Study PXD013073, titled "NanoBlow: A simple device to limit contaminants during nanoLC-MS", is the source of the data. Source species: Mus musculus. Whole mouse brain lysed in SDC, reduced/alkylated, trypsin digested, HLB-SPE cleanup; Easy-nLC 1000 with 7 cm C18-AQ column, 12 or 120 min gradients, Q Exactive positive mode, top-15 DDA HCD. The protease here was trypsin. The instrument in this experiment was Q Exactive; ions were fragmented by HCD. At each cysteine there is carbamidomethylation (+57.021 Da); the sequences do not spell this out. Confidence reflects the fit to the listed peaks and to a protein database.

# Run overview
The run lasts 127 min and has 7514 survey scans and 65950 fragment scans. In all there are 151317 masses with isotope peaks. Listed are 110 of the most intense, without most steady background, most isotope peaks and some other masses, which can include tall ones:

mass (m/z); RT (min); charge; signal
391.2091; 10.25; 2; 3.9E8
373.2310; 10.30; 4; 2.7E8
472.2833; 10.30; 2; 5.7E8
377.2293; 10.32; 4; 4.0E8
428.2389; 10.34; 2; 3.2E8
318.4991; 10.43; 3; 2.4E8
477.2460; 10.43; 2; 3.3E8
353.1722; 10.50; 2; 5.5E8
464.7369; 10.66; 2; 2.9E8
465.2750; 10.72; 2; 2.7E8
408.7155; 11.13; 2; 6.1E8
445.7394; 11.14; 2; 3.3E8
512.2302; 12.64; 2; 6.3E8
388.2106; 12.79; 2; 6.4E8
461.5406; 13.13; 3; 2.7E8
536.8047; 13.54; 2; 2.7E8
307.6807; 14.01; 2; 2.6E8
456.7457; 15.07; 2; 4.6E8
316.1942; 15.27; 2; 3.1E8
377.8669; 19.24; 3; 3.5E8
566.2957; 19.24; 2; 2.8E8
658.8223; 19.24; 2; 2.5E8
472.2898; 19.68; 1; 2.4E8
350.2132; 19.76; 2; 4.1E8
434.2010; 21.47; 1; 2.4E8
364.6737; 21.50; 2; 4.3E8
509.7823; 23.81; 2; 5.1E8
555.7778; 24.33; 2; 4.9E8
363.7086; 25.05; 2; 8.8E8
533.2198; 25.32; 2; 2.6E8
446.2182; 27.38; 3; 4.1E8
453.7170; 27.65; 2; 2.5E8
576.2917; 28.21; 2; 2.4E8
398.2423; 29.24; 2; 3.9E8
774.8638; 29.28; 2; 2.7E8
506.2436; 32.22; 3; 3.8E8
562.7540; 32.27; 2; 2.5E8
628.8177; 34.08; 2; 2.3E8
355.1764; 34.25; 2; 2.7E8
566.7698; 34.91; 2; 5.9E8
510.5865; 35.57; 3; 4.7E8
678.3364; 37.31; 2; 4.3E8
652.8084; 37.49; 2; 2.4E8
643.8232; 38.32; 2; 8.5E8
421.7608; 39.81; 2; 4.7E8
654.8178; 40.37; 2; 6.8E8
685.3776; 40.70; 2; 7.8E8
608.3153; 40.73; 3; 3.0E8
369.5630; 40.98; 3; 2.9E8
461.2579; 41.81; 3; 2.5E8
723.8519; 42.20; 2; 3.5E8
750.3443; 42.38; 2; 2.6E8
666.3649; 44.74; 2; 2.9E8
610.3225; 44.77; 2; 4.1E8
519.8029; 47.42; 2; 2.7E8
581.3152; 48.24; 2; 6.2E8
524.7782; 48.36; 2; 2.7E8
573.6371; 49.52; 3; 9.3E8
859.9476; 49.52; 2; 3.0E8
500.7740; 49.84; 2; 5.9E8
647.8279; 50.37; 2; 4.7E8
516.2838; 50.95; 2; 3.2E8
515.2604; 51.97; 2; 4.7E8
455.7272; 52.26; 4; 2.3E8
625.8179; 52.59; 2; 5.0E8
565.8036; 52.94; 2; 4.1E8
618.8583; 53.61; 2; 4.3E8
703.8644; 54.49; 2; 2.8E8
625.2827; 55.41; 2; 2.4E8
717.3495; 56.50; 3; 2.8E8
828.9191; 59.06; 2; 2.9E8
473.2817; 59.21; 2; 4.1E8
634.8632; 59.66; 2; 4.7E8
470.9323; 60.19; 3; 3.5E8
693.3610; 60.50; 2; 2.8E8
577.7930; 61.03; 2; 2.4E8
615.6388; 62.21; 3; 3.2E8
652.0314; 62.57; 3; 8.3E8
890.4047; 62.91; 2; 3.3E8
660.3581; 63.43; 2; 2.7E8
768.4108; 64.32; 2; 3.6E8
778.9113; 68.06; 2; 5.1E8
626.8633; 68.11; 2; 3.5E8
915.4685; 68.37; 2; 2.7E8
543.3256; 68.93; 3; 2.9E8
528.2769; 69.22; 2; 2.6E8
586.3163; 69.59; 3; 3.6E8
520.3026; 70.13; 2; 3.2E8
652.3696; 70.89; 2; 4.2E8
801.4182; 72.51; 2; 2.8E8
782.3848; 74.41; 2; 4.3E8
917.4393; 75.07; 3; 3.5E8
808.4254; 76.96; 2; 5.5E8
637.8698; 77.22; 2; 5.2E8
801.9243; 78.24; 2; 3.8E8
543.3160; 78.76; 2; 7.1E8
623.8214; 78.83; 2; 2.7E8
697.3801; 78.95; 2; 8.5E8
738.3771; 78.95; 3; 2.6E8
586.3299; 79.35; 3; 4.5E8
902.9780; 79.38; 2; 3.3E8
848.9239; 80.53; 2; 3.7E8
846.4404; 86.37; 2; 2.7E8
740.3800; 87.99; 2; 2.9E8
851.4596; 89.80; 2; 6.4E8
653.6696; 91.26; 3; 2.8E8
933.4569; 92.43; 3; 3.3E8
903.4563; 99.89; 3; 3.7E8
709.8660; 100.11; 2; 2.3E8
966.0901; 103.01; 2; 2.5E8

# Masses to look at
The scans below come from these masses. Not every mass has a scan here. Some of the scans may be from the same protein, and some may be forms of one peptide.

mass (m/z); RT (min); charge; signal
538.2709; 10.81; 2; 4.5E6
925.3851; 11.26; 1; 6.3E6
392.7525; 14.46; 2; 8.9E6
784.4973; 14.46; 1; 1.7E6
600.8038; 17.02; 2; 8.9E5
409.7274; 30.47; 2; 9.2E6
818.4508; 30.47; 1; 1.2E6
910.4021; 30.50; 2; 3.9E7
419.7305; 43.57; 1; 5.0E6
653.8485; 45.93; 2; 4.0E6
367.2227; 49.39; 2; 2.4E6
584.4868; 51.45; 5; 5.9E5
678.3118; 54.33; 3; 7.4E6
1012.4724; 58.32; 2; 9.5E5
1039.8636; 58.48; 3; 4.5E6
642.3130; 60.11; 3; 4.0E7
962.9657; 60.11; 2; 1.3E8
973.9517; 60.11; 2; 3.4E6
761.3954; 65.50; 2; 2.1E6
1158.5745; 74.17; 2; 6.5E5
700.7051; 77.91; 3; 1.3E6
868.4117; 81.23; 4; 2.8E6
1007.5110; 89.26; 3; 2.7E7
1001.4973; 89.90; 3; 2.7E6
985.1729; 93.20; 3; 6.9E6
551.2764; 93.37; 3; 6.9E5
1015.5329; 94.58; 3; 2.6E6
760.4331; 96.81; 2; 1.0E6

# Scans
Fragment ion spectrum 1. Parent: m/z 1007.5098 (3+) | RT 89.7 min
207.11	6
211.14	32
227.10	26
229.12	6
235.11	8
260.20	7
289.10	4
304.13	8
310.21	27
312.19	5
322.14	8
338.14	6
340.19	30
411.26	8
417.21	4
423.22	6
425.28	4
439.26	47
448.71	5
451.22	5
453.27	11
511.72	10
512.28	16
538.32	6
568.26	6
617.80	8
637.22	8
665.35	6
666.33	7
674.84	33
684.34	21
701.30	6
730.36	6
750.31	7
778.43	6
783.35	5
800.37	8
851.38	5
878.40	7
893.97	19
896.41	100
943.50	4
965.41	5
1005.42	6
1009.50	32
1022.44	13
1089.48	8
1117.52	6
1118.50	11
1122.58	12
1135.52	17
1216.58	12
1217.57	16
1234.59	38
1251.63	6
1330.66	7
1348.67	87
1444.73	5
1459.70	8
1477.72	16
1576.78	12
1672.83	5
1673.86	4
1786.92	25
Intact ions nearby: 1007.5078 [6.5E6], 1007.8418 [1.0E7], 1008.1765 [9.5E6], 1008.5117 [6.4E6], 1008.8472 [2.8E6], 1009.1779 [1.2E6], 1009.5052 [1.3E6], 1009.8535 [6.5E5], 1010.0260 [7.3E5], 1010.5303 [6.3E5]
Peptide: YASICQQNGIVPIVEPEILPDGDHDLK
Estimated probability: 0.99
Lower-ranked matches: none
Peak assignments: 896.41 = y8+, 1348.67 = y12+, 439.26 = int(PIVE), 1234.59 = b11+, 674.84 = y12++, 211.14 = int(PI), 1009.50 = y9+, 340.19 = int(PEI), 310.21 = int(IVP), 227.10 = int(EP), 1786.92 = y16+, 684.34 = y6+, 893.97 = y16++, 1135.52 = b10+, 1477.72 = y13+, 512.28 = y4+, 1217.57 = b11-NH3+, 1022.44 = b9+, 1122.58 = y10+, 1576.78 = y14+, 1216.58 = b11-H2O+, 1118.50 = b10-NH3+, 453.27 = int(PEIL), 235.11 = b2+, 1459.70 = y13-H2O+, 304.13 = b3-H2O+, 322.14 = b3+, 637.22 = int(PDGDHD), 617.80 = y11-NH3++, 260.20 = y2+, 878.40 = y8-H2O+, 1330.66 = y12-H2O+, 665.35 = int(PIVEPE), 1117.52 = b10-H2O+, 730.36 = y13-H2O++, 229.12 = int(VE), 207.11 = a2+, 1251.63 = y11+, 1444.73 = b13+, 1672.83 = b15+, 851.38 = b7+, 448.71 = y8++, 965.41 = b8+, 289.10 = int(CQ), 943.50 = y17++, 417.21 = b4-H2O+

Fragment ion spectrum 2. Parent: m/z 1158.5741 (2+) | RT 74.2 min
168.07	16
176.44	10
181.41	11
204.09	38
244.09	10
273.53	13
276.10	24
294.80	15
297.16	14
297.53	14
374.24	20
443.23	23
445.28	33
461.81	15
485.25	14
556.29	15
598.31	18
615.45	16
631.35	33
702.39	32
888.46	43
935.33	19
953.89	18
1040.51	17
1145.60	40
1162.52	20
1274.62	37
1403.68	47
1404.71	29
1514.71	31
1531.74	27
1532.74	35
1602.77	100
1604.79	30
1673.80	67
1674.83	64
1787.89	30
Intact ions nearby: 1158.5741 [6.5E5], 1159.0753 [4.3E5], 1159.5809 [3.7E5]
Peptide: LSQNSLAAQEEGSLGEAWAQVK
Estimated probability: 0.99
Lower-ranked matches: none
Peak assignments: 1602.77 = y15+, 1673.80 = y16+, 1403.68 = y13+, 888.46 = y8+, 1145.60 = y11+, 1274.62 = y12+, 1532.74 = y14+ isotope, 445.28 = y4+, 631.35 = y5+, 702.39 = y6+, 1514.71 = y14-NH3+, 1531.74 = y14+, 443.23 = b4+, 374.24 = y3+, 485.25 = int(WAQV)

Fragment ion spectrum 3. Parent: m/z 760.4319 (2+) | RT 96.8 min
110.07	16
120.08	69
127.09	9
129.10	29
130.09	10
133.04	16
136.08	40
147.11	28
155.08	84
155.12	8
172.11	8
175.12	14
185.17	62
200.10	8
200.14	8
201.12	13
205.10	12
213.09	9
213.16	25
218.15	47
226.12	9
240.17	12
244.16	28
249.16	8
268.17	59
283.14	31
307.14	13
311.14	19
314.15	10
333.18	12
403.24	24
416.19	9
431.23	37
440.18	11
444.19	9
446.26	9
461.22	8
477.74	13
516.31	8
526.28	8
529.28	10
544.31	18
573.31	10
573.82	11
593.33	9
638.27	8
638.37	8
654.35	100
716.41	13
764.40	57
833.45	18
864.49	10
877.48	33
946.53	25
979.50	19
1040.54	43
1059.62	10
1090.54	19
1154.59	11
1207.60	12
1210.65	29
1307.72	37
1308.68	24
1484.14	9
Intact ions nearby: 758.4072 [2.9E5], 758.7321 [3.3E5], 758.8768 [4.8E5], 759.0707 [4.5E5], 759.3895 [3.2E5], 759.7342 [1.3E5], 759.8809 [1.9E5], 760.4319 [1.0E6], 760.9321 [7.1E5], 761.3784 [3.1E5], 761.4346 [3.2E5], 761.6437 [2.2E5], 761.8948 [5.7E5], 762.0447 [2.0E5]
Peptide: VLPGLYLGNFIDAK
Estimated probability: 0.99
Lower-ranked matches: none
Peak assignments: 654.35 = y12++, 155.08 = int(PG), 120.08 = Imm-F, 185.17 = a2+, 268.17 = int(LPG), 764.40 = y7+, 218.15 = y2+, 1040.54 = y9+, 136.08 = Imm-Y, 431.23 = int(PGLY), 877.48 = y8+, 129.10 = y1-H2O+, 1210.65 = y11+, 147.11 = y1+, 213.16 = b2+, 544.31 = int(PGLYL), 201.12 = y2-NH3+, 333.18 = y3+, 130.09 = y1-NH3+, 593.33 = y5+, 127.09 = int(PG-CO), 446.26 = y4+, 200.14 = y2-H2O+

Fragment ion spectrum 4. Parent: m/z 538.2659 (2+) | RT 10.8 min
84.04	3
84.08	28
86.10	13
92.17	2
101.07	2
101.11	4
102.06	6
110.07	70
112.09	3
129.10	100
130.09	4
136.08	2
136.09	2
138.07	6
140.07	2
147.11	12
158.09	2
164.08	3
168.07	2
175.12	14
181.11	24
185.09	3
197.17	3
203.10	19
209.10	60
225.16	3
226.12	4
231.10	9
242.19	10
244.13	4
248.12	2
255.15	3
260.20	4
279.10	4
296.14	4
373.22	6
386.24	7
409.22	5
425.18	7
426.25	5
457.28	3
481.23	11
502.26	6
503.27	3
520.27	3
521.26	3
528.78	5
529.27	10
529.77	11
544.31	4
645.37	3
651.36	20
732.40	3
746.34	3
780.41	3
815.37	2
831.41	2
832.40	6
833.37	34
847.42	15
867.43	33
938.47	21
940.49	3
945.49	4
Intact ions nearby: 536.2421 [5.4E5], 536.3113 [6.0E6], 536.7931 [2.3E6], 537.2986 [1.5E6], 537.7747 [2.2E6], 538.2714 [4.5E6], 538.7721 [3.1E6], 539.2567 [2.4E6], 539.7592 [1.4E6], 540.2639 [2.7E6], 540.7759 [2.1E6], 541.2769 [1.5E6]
Peptide: HASEPQPGPR
Estimated probability: 0.99
Lower-ranked matches: none
Peak assignments: 110.07 = Imm-H, 209.10 = b2+, 867.43 = y8+, 181.11 = a2+, 938.47 = y9+, 651.36 = y6+, 175.12 = y1+, 529.77 = prec-H2O++ isotope, 529.27 = prec-H2O++, 425.18 = b4+, 102.06 = Imm-E, 409.22 = y4-NH3+, 426.25 = y4+, 226.12 = int(PQ), 296.14 = b3+, 112.09 = Imm-R-NH3, 84.04 = Imm-E-H2O, 780.41 = y7+, 255.15 = y2-NH3+, 101.07 = Imm-Q, 158.09 = y1-NH3+

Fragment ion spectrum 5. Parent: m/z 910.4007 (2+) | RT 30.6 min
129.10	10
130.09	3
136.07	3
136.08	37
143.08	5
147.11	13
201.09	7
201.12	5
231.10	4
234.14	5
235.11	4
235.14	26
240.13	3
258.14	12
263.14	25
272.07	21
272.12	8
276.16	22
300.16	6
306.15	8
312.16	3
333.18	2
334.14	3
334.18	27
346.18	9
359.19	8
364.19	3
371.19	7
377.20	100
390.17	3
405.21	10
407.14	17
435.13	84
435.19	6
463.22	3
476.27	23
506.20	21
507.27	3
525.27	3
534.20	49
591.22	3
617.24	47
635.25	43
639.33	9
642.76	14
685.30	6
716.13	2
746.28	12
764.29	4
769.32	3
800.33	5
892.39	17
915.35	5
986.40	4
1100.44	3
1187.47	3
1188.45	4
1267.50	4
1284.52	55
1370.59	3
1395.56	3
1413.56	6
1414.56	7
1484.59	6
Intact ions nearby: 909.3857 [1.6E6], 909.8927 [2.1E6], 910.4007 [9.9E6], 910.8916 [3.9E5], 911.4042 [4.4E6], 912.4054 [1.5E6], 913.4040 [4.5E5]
Peptide: unidentified

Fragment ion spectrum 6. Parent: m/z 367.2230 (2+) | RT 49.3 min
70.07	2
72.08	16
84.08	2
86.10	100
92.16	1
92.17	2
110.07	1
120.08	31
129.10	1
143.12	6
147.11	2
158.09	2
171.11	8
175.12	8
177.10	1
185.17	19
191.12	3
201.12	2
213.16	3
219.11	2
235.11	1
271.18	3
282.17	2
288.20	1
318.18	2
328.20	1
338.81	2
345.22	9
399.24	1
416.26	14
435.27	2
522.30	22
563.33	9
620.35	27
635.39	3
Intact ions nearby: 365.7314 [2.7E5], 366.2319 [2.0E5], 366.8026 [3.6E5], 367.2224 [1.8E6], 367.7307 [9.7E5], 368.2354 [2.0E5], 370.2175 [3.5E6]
Peptide: LGFAGLR
Estimated probability: 0.99
Lower-ranked matches: none
Peak assignments: 86.10 = Imm-L/I, 120.08 = Imm-F, 620.35 = y6+, 416.26 = y4+, 563.33 = y5+, 345.22 = y3+, 171.11 = b2+, 175.12 = y1+, 143.12 = a2+, 191.12 = int(FA-CO), 271.18 = y2-NH3+, 158.09 = y1-NH3+, 318.18 = b3+, 219.11 = int(FA), 282.17 = y5++, 328.20 = y3-NH3+, 288.20 = y2+, 399.24 = y4-NH3+

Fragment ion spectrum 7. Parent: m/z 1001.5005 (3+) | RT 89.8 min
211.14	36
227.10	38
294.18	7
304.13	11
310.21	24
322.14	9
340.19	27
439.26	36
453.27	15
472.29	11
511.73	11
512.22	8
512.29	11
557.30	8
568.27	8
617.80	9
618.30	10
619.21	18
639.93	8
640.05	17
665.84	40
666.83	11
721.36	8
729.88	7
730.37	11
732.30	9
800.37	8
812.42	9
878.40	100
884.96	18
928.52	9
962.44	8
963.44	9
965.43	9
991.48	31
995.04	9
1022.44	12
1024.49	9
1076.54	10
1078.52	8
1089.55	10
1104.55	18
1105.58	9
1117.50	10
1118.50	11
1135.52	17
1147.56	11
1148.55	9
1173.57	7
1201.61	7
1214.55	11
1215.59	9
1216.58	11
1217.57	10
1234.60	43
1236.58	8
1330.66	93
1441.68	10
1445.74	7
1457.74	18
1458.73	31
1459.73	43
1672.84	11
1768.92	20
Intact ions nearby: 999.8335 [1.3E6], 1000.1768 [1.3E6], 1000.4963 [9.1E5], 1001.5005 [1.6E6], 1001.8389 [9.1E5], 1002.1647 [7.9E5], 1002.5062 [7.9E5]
Peptide: YASICQQNGIVPIVEPEILPD[-18.0106]GDHDLK
Estimated probability: 0.20
Lower-ranked matches: YASICQQNGIVPIVEPEILPDGD[-18.0106]HDLK (confidence 0.15)
The site of the modification is ambiguous.
Peak assignments (first sequence): 878.40 = y8+, 1330.66 = y12+, 1234.60 = b11+, 1459.73 = y13+, 665.84 = y12++, 227.10 = int(EP), 439.26 = int(PIVE), 211.14 = int(PI), 991.48 = y9+, 340.19 = int(PEI), 310.21 = int(IVP), 1768.92 = y16+, 884.96 = y16++, 1104.55 = y10+, 619.21 = int(PD[-18.0106]GDHD), 1135.52 = b10+, 453.27 = int(PEIL), 1022.44 = b9+, 1118.50 = b10-NH3+, 512.29 = y4+, 1216.58 = b11-H2O+, 304.13 = b3-H2O+, 730.37 = y13++, 1672.84 = b15+, 1117.50 = b10-H2O+, 1441.68 = y13-H2O+, 1217.57 = b11-NH3+, 965.43 = b8+, 322.14 = b3+, 1215.59 = y11-H2O+, 721.36 = y13-H2O++

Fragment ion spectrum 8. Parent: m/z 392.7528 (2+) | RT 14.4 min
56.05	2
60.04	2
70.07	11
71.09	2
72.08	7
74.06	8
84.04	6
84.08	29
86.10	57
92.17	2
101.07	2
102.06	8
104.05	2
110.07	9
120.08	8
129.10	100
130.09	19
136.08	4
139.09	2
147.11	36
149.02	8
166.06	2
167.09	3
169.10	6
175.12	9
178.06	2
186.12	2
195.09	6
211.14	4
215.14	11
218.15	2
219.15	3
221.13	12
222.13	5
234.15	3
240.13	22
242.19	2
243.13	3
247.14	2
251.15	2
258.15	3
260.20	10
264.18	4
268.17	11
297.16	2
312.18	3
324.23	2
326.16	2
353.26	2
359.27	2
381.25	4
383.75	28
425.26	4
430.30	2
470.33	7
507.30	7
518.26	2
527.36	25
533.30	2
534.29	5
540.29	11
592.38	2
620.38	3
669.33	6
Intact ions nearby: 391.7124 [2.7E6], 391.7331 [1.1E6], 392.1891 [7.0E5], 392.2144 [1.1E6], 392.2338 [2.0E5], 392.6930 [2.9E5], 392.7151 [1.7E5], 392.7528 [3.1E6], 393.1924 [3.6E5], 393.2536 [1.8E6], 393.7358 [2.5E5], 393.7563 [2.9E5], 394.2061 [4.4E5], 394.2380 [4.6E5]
Peptide: EKPAVLK
Estimated probability: 0.95
Lower-ranked matches: none
Peak assignments: 129.10 = y1-H2O+, 86.10 = Imm-L/I, 147.11 = y1+, 84.08 = Imm-K-NH3, 383.75 = prec-H2O++, 527.36 = y5+, 240.13 = b2-H2O+, 130.09 = y1-NH3+, 268.17 = int(PAV), 70.07 = Imm-P, 260.20 = y2+, 102.06 = a1+, 72.08 = Imm-V, 507.30 = b5-H2O+, 169.10 = int(PA), 84.04 = Imm-E-H2O, 264.18 = y5++, 381.25 = int(PAVL), 258.15 = b2+, 620.38 = b6-H2O+, 359.27 = y3+, 430.30 = y4+, 242.19 = y2-H2O+

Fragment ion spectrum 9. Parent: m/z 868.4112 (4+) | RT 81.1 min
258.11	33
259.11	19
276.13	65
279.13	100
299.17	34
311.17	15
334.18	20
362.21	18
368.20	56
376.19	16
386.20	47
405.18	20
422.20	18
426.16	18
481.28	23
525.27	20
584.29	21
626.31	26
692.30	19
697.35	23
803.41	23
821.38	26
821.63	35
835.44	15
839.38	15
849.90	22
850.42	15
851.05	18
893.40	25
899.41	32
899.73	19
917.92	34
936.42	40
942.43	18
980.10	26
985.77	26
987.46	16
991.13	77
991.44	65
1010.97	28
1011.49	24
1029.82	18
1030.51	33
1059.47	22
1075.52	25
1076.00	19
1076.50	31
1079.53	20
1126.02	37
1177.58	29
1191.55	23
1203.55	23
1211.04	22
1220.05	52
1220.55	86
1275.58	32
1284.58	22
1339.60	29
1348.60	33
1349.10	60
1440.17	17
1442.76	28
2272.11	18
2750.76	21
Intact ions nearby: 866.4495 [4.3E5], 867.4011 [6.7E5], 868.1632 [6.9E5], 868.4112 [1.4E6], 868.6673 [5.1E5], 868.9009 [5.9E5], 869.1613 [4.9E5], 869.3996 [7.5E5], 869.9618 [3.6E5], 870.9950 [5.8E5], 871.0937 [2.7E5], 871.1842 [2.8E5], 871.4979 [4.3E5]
Peptide: GLQSIFQEQGMTESVHTWQDHGYLATYTNK with an M+1 precursor
Estimated probability: 0.60
Lower-ranked matches: GLQSIFQEQ[+0.9840]GMTESVHTWQDHGYLATYTNK (confidence 0.25)
The 1 Da shift has two readings: isotope or deamidation.
Peak assignments (first sequence): 1220.55 = b21++, 991.13 = y25+++, 276.13 = int(FQ), 1349.10 = y23++ isotope, 368.20 = b4-H2O+, 1220.05 = y21++, 386.20 = b4+, 1126.02 = y19++, 917.92 = y15++, 299.17 = b3+, 258.11 = int(QE), 1030.51 = y9+, 1348.60 = y23++, 1275.58 = y22-NH3++, 899.41 = y23+++, 1339.60 = y23-H2O++, 1010.97 = y17++, 626.31 = y5+, 1075.52 = y18++, 697.35 = y6+, 1191.55 = y20++, 481.28 = b5-H2O+, 1211.04 = y21-H2O++, 584.29 = y10++, 525.27 = y4+, 334.18 = int(GYL), 362.21 = y3+

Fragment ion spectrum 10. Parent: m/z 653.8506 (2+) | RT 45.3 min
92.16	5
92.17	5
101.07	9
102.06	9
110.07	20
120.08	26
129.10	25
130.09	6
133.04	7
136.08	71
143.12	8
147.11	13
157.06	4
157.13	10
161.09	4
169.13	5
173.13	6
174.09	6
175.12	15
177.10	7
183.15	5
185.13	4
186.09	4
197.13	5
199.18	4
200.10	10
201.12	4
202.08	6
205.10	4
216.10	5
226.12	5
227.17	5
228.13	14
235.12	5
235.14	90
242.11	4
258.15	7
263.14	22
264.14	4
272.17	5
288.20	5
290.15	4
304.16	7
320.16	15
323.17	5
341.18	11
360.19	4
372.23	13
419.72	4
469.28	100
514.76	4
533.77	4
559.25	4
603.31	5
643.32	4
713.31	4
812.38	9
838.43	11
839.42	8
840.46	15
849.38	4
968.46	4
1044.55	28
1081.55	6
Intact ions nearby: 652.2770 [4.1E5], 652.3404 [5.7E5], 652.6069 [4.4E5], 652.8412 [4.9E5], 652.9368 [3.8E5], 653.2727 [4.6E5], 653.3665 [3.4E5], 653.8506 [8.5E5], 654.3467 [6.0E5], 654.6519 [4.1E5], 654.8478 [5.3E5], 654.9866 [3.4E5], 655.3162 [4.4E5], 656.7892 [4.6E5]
Peptide: YVGFGNTVPPQK
Estimated probability: 0.99
Lower-ranked matches: none
Peak assignments: 469.28 = y4+, 235.14 = a2+, 136.08 = Imm-Y, 1044.55 = y10+, 120.08 = Imm-F, 129.10 = y1-H2O+, 263.14 = b2+, 840.46 = y8+, 320.16 = b3+, 372.23 = y3+, 147.11 = y1+, 101.07 = Imm-Q, 304.16 = int(VGF), 177.10 = int(GF-CO), 258.15 = y2-NH3+, 130.09 = y1-NH3+, 173.13 = int(TV-CO), 216.10 = int(NT), 169.13 = int(VP-CO), 323.17 = int(PPQ), 226.12 = int(PQ), 197.13 = int(VP), 205.10 = int(GF), 201.12 = int(TV)

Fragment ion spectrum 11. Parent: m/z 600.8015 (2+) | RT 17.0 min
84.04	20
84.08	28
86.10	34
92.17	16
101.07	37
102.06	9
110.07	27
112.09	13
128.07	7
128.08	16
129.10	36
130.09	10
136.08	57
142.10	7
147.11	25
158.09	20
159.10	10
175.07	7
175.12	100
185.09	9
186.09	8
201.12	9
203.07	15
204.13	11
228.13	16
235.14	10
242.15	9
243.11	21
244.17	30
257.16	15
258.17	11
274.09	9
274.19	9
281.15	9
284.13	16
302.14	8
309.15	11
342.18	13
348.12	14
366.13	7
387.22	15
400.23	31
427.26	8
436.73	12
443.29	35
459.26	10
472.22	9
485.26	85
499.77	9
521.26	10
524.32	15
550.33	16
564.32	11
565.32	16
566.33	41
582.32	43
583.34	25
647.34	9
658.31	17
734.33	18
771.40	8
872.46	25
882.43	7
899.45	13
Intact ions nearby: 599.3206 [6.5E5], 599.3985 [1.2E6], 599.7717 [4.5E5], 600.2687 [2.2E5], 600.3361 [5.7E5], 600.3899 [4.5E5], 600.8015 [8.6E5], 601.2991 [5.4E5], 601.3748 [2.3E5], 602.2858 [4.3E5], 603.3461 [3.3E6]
Peptide: DSVQIHDTTGK
Estimated probability: 0.99
Lower-ranked matches: none
Peak assignments: 101.07 = Imm-Q, 129.10 = y1-H2O+, 86.10 = Imm-L/I, 84.08 = Imm-K-NH3, 110.07 = Imm-H, 147.11 = y1+, 84.04 = Imm-Q-NH3, 658.31 = y6+, 284.13 = b3-H2O+, 203.07 = b2+, 899.45 = y8+, 204.13 = y2+, 521.26 = y5+, 130.09 = y1-NH3+, 499.77 = y9++, 302.14 = b3+, 771.40 = y7+, 882.43 = y8-NH3+, 175.07 = a2+

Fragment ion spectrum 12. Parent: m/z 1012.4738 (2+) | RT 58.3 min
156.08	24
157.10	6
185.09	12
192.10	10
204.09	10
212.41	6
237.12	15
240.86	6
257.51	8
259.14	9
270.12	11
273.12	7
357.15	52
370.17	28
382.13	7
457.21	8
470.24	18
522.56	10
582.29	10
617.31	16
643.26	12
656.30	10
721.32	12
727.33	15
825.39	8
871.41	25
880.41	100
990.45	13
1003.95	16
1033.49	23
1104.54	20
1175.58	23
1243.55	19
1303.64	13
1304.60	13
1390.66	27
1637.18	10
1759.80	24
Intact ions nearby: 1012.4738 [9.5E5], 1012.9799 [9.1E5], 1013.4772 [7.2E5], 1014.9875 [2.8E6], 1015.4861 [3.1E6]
Peptide: YTPSGQSGAAASESLFISNH
Estimated probability: 0.99
Lower-ranked matches: none
Peak assignments: 880.41 = y18++, 357.15 = y3+, 370.17 = int(PSGQ), 1390.66 = y14+, 871.41 = y18-H2O++, 156.08 = y1+, 1175.58 = y11+, 1033.49 = y9+, 1104.54 = y10+, 470.24 = y4+, 1003.95 = prec-NH3++, 617.31 = y5+, 237.12 = a2+, 1303.64 = y13+, 185.09 = int(PS), 721.32 = b7+, 270.12 = y2+, 273.12 = int(SGQ), 157.10 = int(PS-CO)

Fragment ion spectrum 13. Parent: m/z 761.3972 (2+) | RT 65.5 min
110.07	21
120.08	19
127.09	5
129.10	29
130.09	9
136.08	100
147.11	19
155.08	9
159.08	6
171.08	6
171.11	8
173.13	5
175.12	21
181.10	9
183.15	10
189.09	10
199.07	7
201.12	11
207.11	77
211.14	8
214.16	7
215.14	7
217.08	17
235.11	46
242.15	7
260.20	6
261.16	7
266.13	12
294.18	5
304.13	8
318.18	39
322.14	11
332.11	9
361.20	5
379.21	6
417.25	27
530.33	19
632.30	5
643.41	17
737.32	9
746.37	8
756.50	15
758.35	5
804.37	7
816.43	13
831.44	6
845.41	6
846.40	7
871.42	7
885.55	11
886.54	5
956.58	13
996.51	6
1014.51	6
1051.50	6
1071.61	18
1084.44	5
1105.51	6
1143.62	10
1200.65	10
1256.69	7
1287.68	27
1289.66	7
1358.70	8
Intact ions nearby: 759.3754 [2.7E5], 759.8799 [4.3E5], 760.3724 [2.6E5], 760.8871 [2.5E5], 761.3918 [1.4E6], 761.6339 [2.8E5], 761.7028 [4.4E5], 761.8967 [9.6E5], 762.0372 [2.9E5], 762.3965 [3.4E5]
Peptide: YASEDAELLLVGNK
Estimated probability: 0.99
Lower-ranked matches: none
Peak assignments: 136.08 = Imm-Y, 207.11 = a2+, 235.11 = b2+, 318.18 = y3+, 129.10 = y1-H2O+, 417.25 = y4+, 1287.68 = y12+, 147.11 = y1+, 530.33 = y5+, 1071.61 = y10+, 217.08 = int(SE), 643.41 = y6+, 756.50 = y7+, 956.58 = y9+, 885.55 = y8+, 322.14 = b3+, 189.09 = int(SE-CO), 1200.65 = y11+, 332.11 = int(SED), 130.09 = y1-NH3+, 304.13 = b3-H2O+, 261.16 = y2+, 199.07 = int(SE-H2O), 159.08 = int(AS)

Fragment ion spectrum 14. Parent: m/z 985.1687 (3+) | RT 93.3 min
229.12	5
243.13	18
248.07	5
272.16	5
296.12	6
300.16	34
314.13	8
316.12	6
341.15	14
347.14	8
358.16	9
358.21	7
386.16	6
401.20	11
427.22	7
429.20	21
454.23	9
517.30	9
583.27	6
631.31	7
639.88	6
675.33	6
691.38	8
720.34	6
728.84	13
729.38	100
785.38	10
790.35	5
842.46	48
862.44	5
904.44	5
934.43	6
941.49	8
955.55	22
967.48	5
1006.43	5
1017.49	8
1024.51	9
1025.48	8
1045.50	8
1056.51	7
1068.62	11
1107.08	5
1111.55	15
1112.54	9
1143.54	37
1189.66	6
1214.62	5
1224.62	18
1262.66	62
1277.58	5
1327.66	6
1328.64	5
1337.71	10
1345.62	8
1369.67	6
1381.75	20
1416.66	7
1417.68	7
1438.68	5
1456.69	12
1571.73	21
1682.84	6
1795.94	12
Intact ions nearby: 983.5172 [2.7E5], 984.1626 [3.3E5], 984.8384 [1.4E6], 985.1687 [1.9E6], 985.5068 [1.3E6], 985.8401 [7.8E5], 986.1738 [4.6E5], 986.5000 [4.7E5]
Peptide: ADLEPESFRPNLSDPSELLLPDQIEK with an M+1 precursor
Estimated probability: 0.40
Lower-ranked matches: none
Peak assignments: 729.38 = y6+, 1262.66 = y22++, 842.46 = y7+, 300.16 = b3+, 955.55 = y8+, 429.20 = b4+, 1571.73 = b14+, 1381.75 = y12+, 243.13 = int(LE), 341.15 = int(PDQ), 1456.69 = b13+, 401.20 = a4+, 1068.62 = y9+, 517.30 = y4+, 358.16 = int(DLE), 454.23 = int(LPDQ), 1045.50 = b9+, 314.13 = int(PES), 691.38 = y12++, 427.22 = int(PSEL), 296.12 = int(PES-H2O), 720.34 = b13-NH3++, 934.43 = b17-NH3++, 583.27 = int(PDQIE), 1369.67 = b12+, 272.16 = a3+, 229.12 = int(DL), 1438.68 = b13-H2O+

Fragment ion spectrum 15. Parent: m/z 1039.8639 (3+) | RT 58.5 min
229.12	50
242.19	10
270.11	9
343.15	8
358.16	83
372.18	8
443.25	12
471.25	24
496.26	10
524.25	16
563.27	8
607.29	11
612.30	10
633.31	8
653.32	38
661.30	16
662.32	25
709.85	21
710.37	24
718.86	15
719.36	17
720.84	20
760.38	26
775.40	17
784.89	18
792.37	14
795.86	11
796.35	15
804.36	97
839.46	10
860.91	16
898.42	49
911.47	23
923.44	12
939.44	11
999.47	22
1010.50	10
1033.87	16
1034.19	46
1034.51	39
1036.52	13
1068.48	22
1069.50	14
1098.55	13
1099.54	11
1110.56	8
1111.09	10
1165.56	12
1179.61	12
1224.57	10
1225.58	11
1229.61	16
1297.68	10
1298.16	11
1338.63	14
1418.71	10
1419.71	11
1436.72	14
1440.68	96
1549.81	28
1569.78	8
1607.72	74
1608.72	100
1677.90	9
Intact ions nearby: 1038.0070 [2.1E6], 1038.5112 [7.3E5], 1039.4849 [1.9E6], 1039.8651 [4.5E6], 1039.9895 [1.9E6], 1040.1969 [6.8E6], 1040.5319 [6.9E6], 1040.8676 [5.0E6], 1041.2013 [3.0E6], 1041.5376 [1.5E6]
Peptide: ALSDHHVYLEGTLLKPNMVTPGHACTQK
Estimated probability: 0.99
Lower-ranked matches: none
Peak assignments: 1440.68 = y13+, 898.42 = y8+, 1034.19 = prec-NH3+++, 653.32 = b12-H2O++, 1549.81 = b14+, 760.38 = b7+, 662.32 = b12++, 999.47 = y9+, 709.85 = b13-H2O++, 720.84 = y13++, 784.89 = y14++, 775.40 = b14++, 719.36 = b13++ isotope, 524.25 = b5+, 1033.87 = prec-H2O+++, 661.30 = b6+, 718.86 = b13++, 1436.72 = b13+, 1098.55 = y10+, 1036.52 = b9+, 1179.61 = y21++, 1165.56 = b10+, 923.44 = b8+, 607.29 = y5+, 1419.71 = b13-H2O+ isotope, 242.19 = int(LK), 1297.68 = y23++, 839.46 = b15++, 1418.71 = b13-H2O+, 1677.90 = b15+, 633.31 = a6+, 343.15 = int(PNM), 1110.56 = b20++
Likely co-fragmented peptide: VEELPGDNGVEFTQDDSVK (2+, m/z 1039.49): 229.12 = b2+, 358.16 = b3+, 471.25 = b4+, 563.27 = y5+, 792.37 = y7+, 939.44 = y8+, 1338.63 = y12+, 1607.72 = y15+

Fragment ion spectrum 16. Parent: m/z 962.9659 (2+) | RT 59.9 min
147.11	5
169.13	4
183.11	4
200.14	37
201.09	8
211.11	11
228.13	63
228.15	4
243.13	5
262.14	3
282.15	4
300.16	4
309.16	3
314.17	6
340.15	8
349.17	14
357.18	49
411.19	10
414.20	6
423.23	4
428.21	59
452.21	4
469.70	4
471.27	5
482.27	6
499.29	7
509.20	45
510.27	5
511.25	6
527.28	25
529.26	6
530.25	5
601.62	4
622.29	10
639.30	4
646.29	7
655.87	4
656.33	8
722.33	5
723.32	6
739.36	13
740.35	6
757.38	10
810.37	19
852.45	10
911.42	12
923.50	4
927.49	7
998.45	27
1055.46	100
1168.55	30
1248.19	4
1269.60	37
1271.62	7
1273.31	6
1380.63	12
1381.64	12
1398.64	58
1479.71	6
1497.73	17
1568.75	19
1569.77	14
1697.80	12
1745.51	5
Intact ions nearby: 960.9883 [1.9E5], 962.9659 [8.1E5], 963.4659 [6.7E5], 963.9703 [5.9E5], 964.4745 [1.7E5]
Peptide: NLEAVETLGSTSTICSDK
Estimated probability: 0.99
Lower-ranked matches: none
Peak assignments: 1055.46 = y10+, 228.13 = b2+, 428.21 = b4+, 1398.64 = y13+, 357.18 = b3+, 509.20 = y4+, 200.14 = a2+, 1269.60 = y12+, 1168.55 = y11+, 998.45 = y9+, 527.28 = b5+, 1568.75 = y15+, 810.37 = y7+, 349.17 = y3+, 739.36 = b7-H2O+, 1697.80 = y16+, 911.42 = y8+, 1381.64 = y13-H2O+ isotope, 1380.63 = y13-H2O+, 211.11 = b2-NH3+, 622.29 = y5+, 411.19 = b4-NH3+, 757.38 = b7+, 852.45 = b8-H2O+, 201.09 = int(EA), 340.15 = b3-NH3+, 656.33 = b6+, 927.49 = b9+, 1479.71 = y14-H2O+, 740.35 = b7-NH3+, 314.17 = int(LEA), 243.13 = int(LE), 147.11 = y1+, 639.30 = b6-NH3+, 300.16 = int(EAV), 282.15 = int(EAV-H2O), 262.14 = y2+

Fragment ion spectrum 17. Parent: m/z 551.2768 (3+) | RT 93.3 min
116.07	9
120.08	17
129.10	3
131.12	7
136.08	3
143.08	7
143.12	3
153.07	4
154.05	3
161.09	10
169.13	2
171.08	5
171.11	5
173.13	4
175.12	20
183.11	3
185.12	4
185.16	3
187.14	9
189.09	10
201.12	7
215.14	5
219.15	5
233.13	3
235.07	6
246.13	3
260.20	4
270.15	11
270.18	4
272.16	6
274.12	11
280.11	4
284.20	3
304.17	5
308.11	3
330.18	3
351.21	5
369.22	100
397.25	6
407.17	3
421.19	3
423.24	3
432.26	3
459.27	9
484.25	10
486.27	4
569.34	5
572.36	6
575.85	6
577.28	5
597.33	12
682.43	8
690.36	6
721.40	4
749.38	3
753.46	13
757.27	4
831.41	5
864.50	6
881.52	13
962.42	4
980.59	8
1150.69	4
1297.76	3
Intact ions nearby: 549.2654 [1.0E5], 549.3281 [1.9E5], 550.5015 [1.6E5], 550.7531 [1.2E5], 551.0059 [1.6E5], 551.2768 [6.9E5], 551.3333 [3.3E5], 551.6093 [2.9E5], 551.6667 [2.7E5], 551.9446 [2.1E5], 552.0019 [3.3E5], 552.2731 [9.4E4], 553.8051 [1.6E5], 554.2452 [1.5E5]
Peptide: LCFVGLMSM[+15.9949]IDPPR
Estimated probability: 0.98
Lower-ranked matches: none
Peak assignments: 369.22 = y3+, 175.12 = y1+, 120.08 = Imm-F, 597.33 = y5+, 274.12 = b2+, 484.25 = y4+, 690.36 = b6+, 235.07 = int(SM[+15.9949]), 831.41 = y7+, 577.28 = b5+, 351.21 = y3-H2O+, 304.17 = int(FVG), 171.11 = int(GL), 270.18 = int(VGL), 280.11 = int(CF-CO), 185.12 = y3++, 143.12 = int(GL-CO), 407.17 = int(CFV), 308.11 = int(CF), 421.19 = b3+, 246.13 = a2+
Likely co-fragmented peptide: STVTIGLVQALTAHLK (3+, m/z 551.33): 189.09 = b2+, 260.20 = y2+, 397.25 = y3+, 569.34 = y5+, 682.43 = y6+, 753.46 = y7+, 881.52 = y8+, 980.59 = y9+

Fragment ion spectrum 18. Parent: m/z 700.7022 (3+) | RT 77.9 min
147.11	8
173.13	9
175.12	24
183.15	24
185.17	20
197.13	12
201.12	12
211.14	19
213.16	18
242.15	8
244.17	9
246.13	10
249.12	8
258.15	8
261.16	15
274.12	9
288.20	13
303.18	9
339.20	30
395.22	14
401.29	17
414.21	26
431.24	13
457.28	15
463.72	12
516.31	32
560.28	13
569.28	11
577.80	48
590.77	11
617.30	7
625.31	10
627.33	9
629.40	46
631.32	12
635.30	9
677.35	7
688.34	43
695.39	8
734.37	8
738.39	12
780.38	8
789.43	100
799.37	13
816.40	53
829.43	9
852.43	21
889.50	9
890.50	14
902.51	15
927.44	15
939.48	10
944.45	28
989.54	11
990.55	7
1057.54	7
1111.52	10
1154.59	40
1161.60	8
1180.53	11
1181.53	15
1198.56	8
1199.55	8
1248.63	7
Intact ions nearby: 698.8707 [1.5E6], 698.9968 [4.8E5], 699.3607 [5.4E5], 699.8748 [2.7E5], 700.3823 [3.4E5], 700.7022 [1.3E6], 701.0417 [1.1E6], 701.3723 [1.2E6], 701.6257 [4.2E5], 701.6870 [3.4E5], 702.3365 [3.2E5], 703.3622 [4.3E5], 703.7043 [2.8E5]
Peptide: LVTFESVAVPLQQGAEQQR
Estimated probability: 0.90
Lower-ranked matches: none
Peak assignments: 816.40 = y7+, 577.80 = y10++, 688.34 = y6+, 1154.59 = y10+, 339.20 = int(PLQ), 944.45 = y8+, 414.21 = y3-NH3+, 175.12 = y1+, 185.17 = a2+, 213.16 = b2+, 927.44 = y8-NH3+, 799.37 = y7-NH3+, 431.24 = y3+, 560.28 = y4+, 463.72 = y8-H2O++, 631.32 = y5+, 569.28 = y10-NH3++, 303.18 = y2+, 829.43 = b8-H2O+, 627.33 = y11++, 258.15 = int(SVA), 1057.54 = y9+, 677.35 = b6+

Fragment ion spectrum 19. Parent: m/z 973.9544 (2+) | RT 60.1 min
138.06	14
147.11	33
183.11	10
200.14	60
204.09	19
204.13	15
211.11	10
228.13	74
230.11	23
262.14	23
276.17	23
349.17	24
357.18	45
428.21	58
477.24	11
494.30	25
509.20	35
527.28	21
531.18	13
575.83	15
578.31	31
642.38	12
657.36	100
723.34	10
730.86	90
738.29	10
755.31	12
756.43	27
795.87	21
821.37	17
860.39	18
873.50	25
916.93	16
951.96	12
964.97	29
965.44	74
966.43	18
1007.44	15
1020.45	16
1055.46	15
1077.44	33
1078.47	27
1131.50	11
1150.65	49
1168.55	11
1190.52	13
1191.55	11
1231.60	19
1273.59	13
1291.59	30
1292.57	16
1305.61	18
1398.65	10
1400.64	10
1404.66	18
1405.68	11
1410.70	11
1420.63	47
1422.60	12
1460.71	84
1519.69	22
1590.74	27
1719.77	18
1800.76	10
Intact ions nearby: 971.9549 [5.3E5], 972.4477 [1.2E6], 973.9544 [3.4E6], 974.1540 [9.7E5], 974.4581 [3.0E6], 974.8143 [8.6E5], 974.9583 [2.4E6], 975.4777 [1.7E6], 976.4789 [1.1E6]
Compared with scan 16, the neutral mass is about 21.98 Da heavier. Recurring here: that scan's b4+, b5+, y1+, y2+, y3+, y4+, y10+ and y11+. Moved by the same mass: scan 16's y13+ to 1420.63, y15+ to 1590.74, y16+ to 1719.77.
Peptide: NLEAVETLGSTSTICSDK, carrying a sodium ion in place of a proton (+21.982 Da) at an undetermined site
Estimated probability: 0.90
Lower-ranked matches: none
Peak assignments: 965.44 = prec-NH3++, 228.13 = b2+, 200.14 = a2+, 428.21 = b4+, 1420.63 = y13+, 357.18 = b3+, 509.20 = y4+, 147.11 = y1+, 1590.74 = y15+, 349.17 = y3+, 262.14 = y2+, 1519.69 = y14+, 795.87 = y15++, 527.28 = b5+, 1719.77 = y16+, 860.39 = y16++, 916.93 = y17++, 1055.46 = y10+, 1168.55 = y11+, 723.34 = y6+, 1800.76 = b17+, 211.11 = b2-NH3+

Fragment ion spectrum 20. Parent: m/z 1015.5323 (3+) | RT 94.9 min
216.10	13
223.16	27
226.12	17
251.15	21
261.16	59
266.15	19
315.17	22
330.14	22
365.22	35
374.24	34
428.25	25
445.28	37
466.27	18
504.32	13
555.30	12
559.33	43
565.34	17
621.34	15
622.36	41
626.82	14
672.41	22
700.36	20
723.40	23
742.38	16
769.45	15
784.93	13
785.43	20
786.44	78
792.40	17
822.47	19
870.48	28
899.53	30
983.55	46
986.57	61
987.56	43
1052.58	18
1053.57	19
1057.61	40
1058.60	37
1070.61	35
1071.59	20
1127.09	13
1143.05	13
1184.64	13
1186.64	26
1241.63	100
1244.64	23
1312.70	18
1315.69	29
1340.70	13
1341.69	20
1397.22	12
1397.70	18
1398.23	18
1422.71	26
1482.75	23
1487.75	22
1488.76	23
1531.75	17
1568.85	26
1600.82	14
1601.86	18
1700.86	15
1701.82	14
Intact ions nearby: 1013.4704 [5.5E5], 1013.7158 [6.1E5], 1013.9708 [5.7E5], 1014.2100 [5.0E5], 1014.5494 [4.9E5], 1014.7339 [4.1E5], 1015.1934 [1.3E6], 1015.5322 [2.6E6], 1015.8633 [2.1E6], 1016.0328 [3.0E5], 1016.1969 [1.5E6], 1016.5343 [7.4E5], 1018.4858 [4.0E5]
Peptide: TVPPAVTGVTFLSGGQSEEEASINLNAINK with an M+1 precursor
Estimated probability: 0.85
Lower-ranked matches: none
Peak assignments: 786.44 = y7+, 986.57 = y9+, 261.16 = y2+, 559.33 = y5+, 1057.61 = y10+, 445.28 = y4+, 365.22 = int(VPPA), 374.24 = y3+, 899.53 = y8+, 1315.69 = y12+, 1186.64 = y11+, 428.25 = y4-NH3+, 723.40 = b8+, 330.14 = int(SGGQ), 672.41 = y6+, 315.17 = int(SIN), 266.15 = int(PPA), 822.47 = b9+, 466.27 = b5+, 1052.58 = b11-H2O+, 1531.75 = y14+, 565.34 = b6+

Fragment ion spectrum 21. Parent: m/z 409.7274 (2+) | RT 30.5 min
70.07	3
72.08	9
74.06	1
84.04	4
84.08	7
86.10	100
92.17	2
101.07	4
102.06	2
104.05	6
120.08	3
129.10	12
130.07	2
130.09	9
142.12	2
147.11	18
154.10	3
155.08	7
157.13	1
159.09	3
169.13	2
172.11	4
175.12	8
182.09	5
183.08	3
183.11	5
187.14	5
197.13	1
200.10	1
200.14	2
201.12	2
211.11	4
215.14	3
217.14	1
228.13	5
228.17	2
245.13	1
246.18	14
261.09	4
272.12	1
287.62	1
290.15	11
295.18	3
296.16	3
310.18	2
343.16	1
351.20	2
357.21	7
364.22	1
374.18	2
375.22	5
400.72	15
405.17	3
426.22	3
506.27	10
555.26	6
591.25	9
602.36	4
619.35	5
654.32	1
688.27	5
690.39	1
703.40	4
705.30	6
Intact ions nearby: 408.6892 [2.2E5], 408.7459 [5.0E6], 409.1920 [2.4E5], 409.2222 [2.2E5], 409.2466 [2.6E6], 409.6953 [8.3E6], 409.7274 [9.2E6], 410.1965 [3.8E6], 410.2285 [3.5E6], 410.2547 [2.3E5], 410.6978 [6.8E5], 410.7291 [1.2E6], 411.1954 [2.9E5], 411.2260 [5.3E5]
Peptide: QALMEVK
Estimated probability: 0.99
Lower-ranked matches: none
Peak assignments: 86.10 = Imm-L/I, 147.11 = y1+, 400.72 = prec-H2O++, 246.18 = y2+, 129.10 = y1-H2O+, 506.27 = y4+, 72.08 = Imm-V, 130.09 = y1-NH3+, 84.08 = Imm-K-NH3, 357.21 = y3-H2O+, 555.26 = b5-H2O+, 104.05 = Imm-M, 375.22 = y3+, 182.09 = b2-H2O+, 619.35 = y5+, 101.07 = a1+, 84.04 = Imm-E-H2O, 261.09 = int(ME), 172.11 = a2+, 296.16 = b3-NH3+, 183.08 = b2-NH3+, 426.22 = b4-H2O+, 295.18 = b3-H2O+, 310.18 = y5++, 374.18 = int(LME), 102.06 = Imm-E, 228.17 = y2-H2O+, 245.13 = int(LM), 217.14 = int(LM-CO), 200.10 = b2+, 690.39 = y6+, 654.32 = b6-H2O+

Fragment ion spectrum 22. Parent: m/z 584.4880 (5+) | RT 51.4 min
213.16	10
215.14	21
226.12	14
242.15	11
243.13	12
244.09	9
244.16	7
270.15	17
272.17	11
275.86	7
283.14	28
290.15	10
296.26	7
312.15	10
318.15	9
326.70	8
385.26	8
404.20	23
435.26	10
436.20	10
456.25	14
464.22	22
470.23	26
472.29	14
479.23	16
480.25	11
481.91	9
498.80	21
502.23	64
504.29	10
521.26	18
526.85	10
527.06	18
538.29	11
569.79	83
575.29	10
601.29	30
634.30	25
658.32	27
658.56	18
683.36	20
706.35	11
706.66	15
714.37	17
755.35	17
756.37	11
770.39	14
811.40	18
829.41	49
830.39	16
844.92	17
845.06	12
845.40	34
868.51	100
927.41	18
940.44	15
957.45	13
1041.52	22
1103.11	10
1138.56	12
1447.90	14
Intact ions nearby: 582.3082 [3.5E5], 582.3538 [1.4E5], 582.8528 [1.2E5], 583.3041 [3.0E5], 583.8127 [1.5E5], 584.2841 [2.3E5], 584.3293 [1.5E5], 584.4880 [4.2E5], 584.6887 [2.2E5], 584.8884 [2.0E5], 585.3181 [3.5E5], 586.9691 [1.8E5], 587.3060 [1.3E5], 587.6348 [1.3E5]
Peptide: SSLPTTVN[+0.9840]GYHASGTPAHPPETAHMSLR with an M+1 precursor
Estimated probability: 0.60
Lower-ranked matches: SSLPTTVNGYHASGTPAHPPETAHMSLR with an M+2 precursor (confidence 0.30)
The 1 Da shift has two readings: isotope or deamidation.
Peak assignments (first sequence): 569.79 = y10++, 1041.52 = y9+, 464.22 = y8-NH3++, 521.26 = y9++, 811.40 = y23+++, 270.15 = b3-H2O+, 844.92 = y16++, 714.37 = y6+, 940.44 = y18-NH3++, 1138.56 = y10+, 845.06 = y24+++, 706.35 = y20+++, 481.91 = y13+++

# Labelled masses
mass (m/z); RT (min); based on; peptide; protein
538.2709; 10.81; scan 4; HASEPQPGPR; Dlgap3
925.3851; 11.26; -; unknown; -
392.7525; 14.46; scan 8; EKPAVLK; Oxr1
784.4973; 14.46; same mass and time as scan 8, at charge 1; EKPAVLK; Oxr1
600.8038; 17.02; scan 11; DSVQIHDTTGK; Fgg
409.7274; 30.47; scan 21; QALMEVK; Hk1
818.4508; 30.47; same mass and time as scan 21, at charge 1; QALMEVK; Hk1
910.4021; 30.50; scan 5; unknown; -
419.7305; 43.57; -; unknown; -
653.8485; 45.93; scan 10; YVGFGNTVPPQK; Arfgap1
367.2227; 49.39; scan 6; LGFAGLR; Pdxp
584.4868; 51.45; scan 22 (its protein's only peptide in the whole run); SSLPTTVN[+0.9840]GYHASGTPAHPPETAHMSLR with an M+1 precursor (uncertain); Gas7 (rests on one peptide)
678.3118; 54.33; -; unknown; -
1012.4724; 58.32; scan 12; YTPSGQSGAAASESLFISNH; Aldoa
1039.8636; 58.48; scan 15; ALSDHHVYLEGTLLKPNMVTPGHACTQK; Aldoa
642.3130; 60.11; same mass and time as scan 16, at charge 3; NLEAVETLGSTSTICSDK; Atp1a3 (or a close relative)
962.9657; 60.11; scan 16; NLEAVETLGSTSTICSDK; Atp1a3 (or a close relative)
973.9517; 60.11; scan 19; NLEAVETLGSTSTICSDK with a sodium ion in place of a proton (+21.982 Da); the site is not settled; Atp1a3 (or a close relative)
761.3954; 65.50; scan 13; YASEDAELLLVGNK; Rab12
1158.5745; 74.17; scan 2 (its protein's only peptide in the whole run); LSQNSLAAQEEGSLGEAWAQVK; Gas7 (rests on one peptide)
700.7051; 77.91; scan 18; LVTFESVAVPLQQGAEQQR; Sec31a
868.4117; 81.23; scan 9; GLQSIFQEQGMTESVHTWQDHGYLATYTNK with an M+1 precursor (uncertain); Sms
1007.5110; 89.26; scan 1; YASICQQNGIVPIVEPEILPDGDHDLK; Aldoa (or a close relative)
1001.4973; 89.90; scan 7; YASICQQNGIVPIVEPEILPD[-18.0106]GDHDLK (only a guess); Aldoa (or a close relative), if the peptide is right
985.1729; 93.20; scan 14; ADLEPESFRPNLSDPSELLLPDQIEK with an M+1 precursor (only a guess); Oxr1, if the peptide is right
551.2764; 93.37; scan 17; LCFVGLMSM[+15.9949]IDPPR; Atp1a3 (or a close relative)
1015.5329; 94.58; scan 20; TVPPAVTGVTFLSGGQSEEEASINLNAINK with an M+1 precursor; Aldoa
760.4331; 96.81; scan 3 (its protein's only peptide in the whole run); VLPGLYLGNFIDAK; Dusp15 (rests on one peptide)

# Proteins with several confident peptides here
- Scans 1, 12, 15 and 20: 4 peptides of Fructose-bisphosphate aldolase A (Aldoa, P05064). These scans cover residues 174-200, 216-243, 260-289 and 343-362 of its 364 residues. 1 of the peptides could also come from a close relative. Scan 7 may belong here too.
- Scans 2 and 22: 2 peptides of Growth arrest-specific protein 7 (Gas7, Q60780). These scans cover residues 68-95 and 203-224 of its 421 residues.
- Scans 16, 17 and 19: 2 peptides of Sodium/potassium-transporting ATPase subunit alpha-3 (Atp1a3, Q6PIC6). These scans cover residues 350-367 and 573-586 of its 1013 residues. Each could also come from a close relative.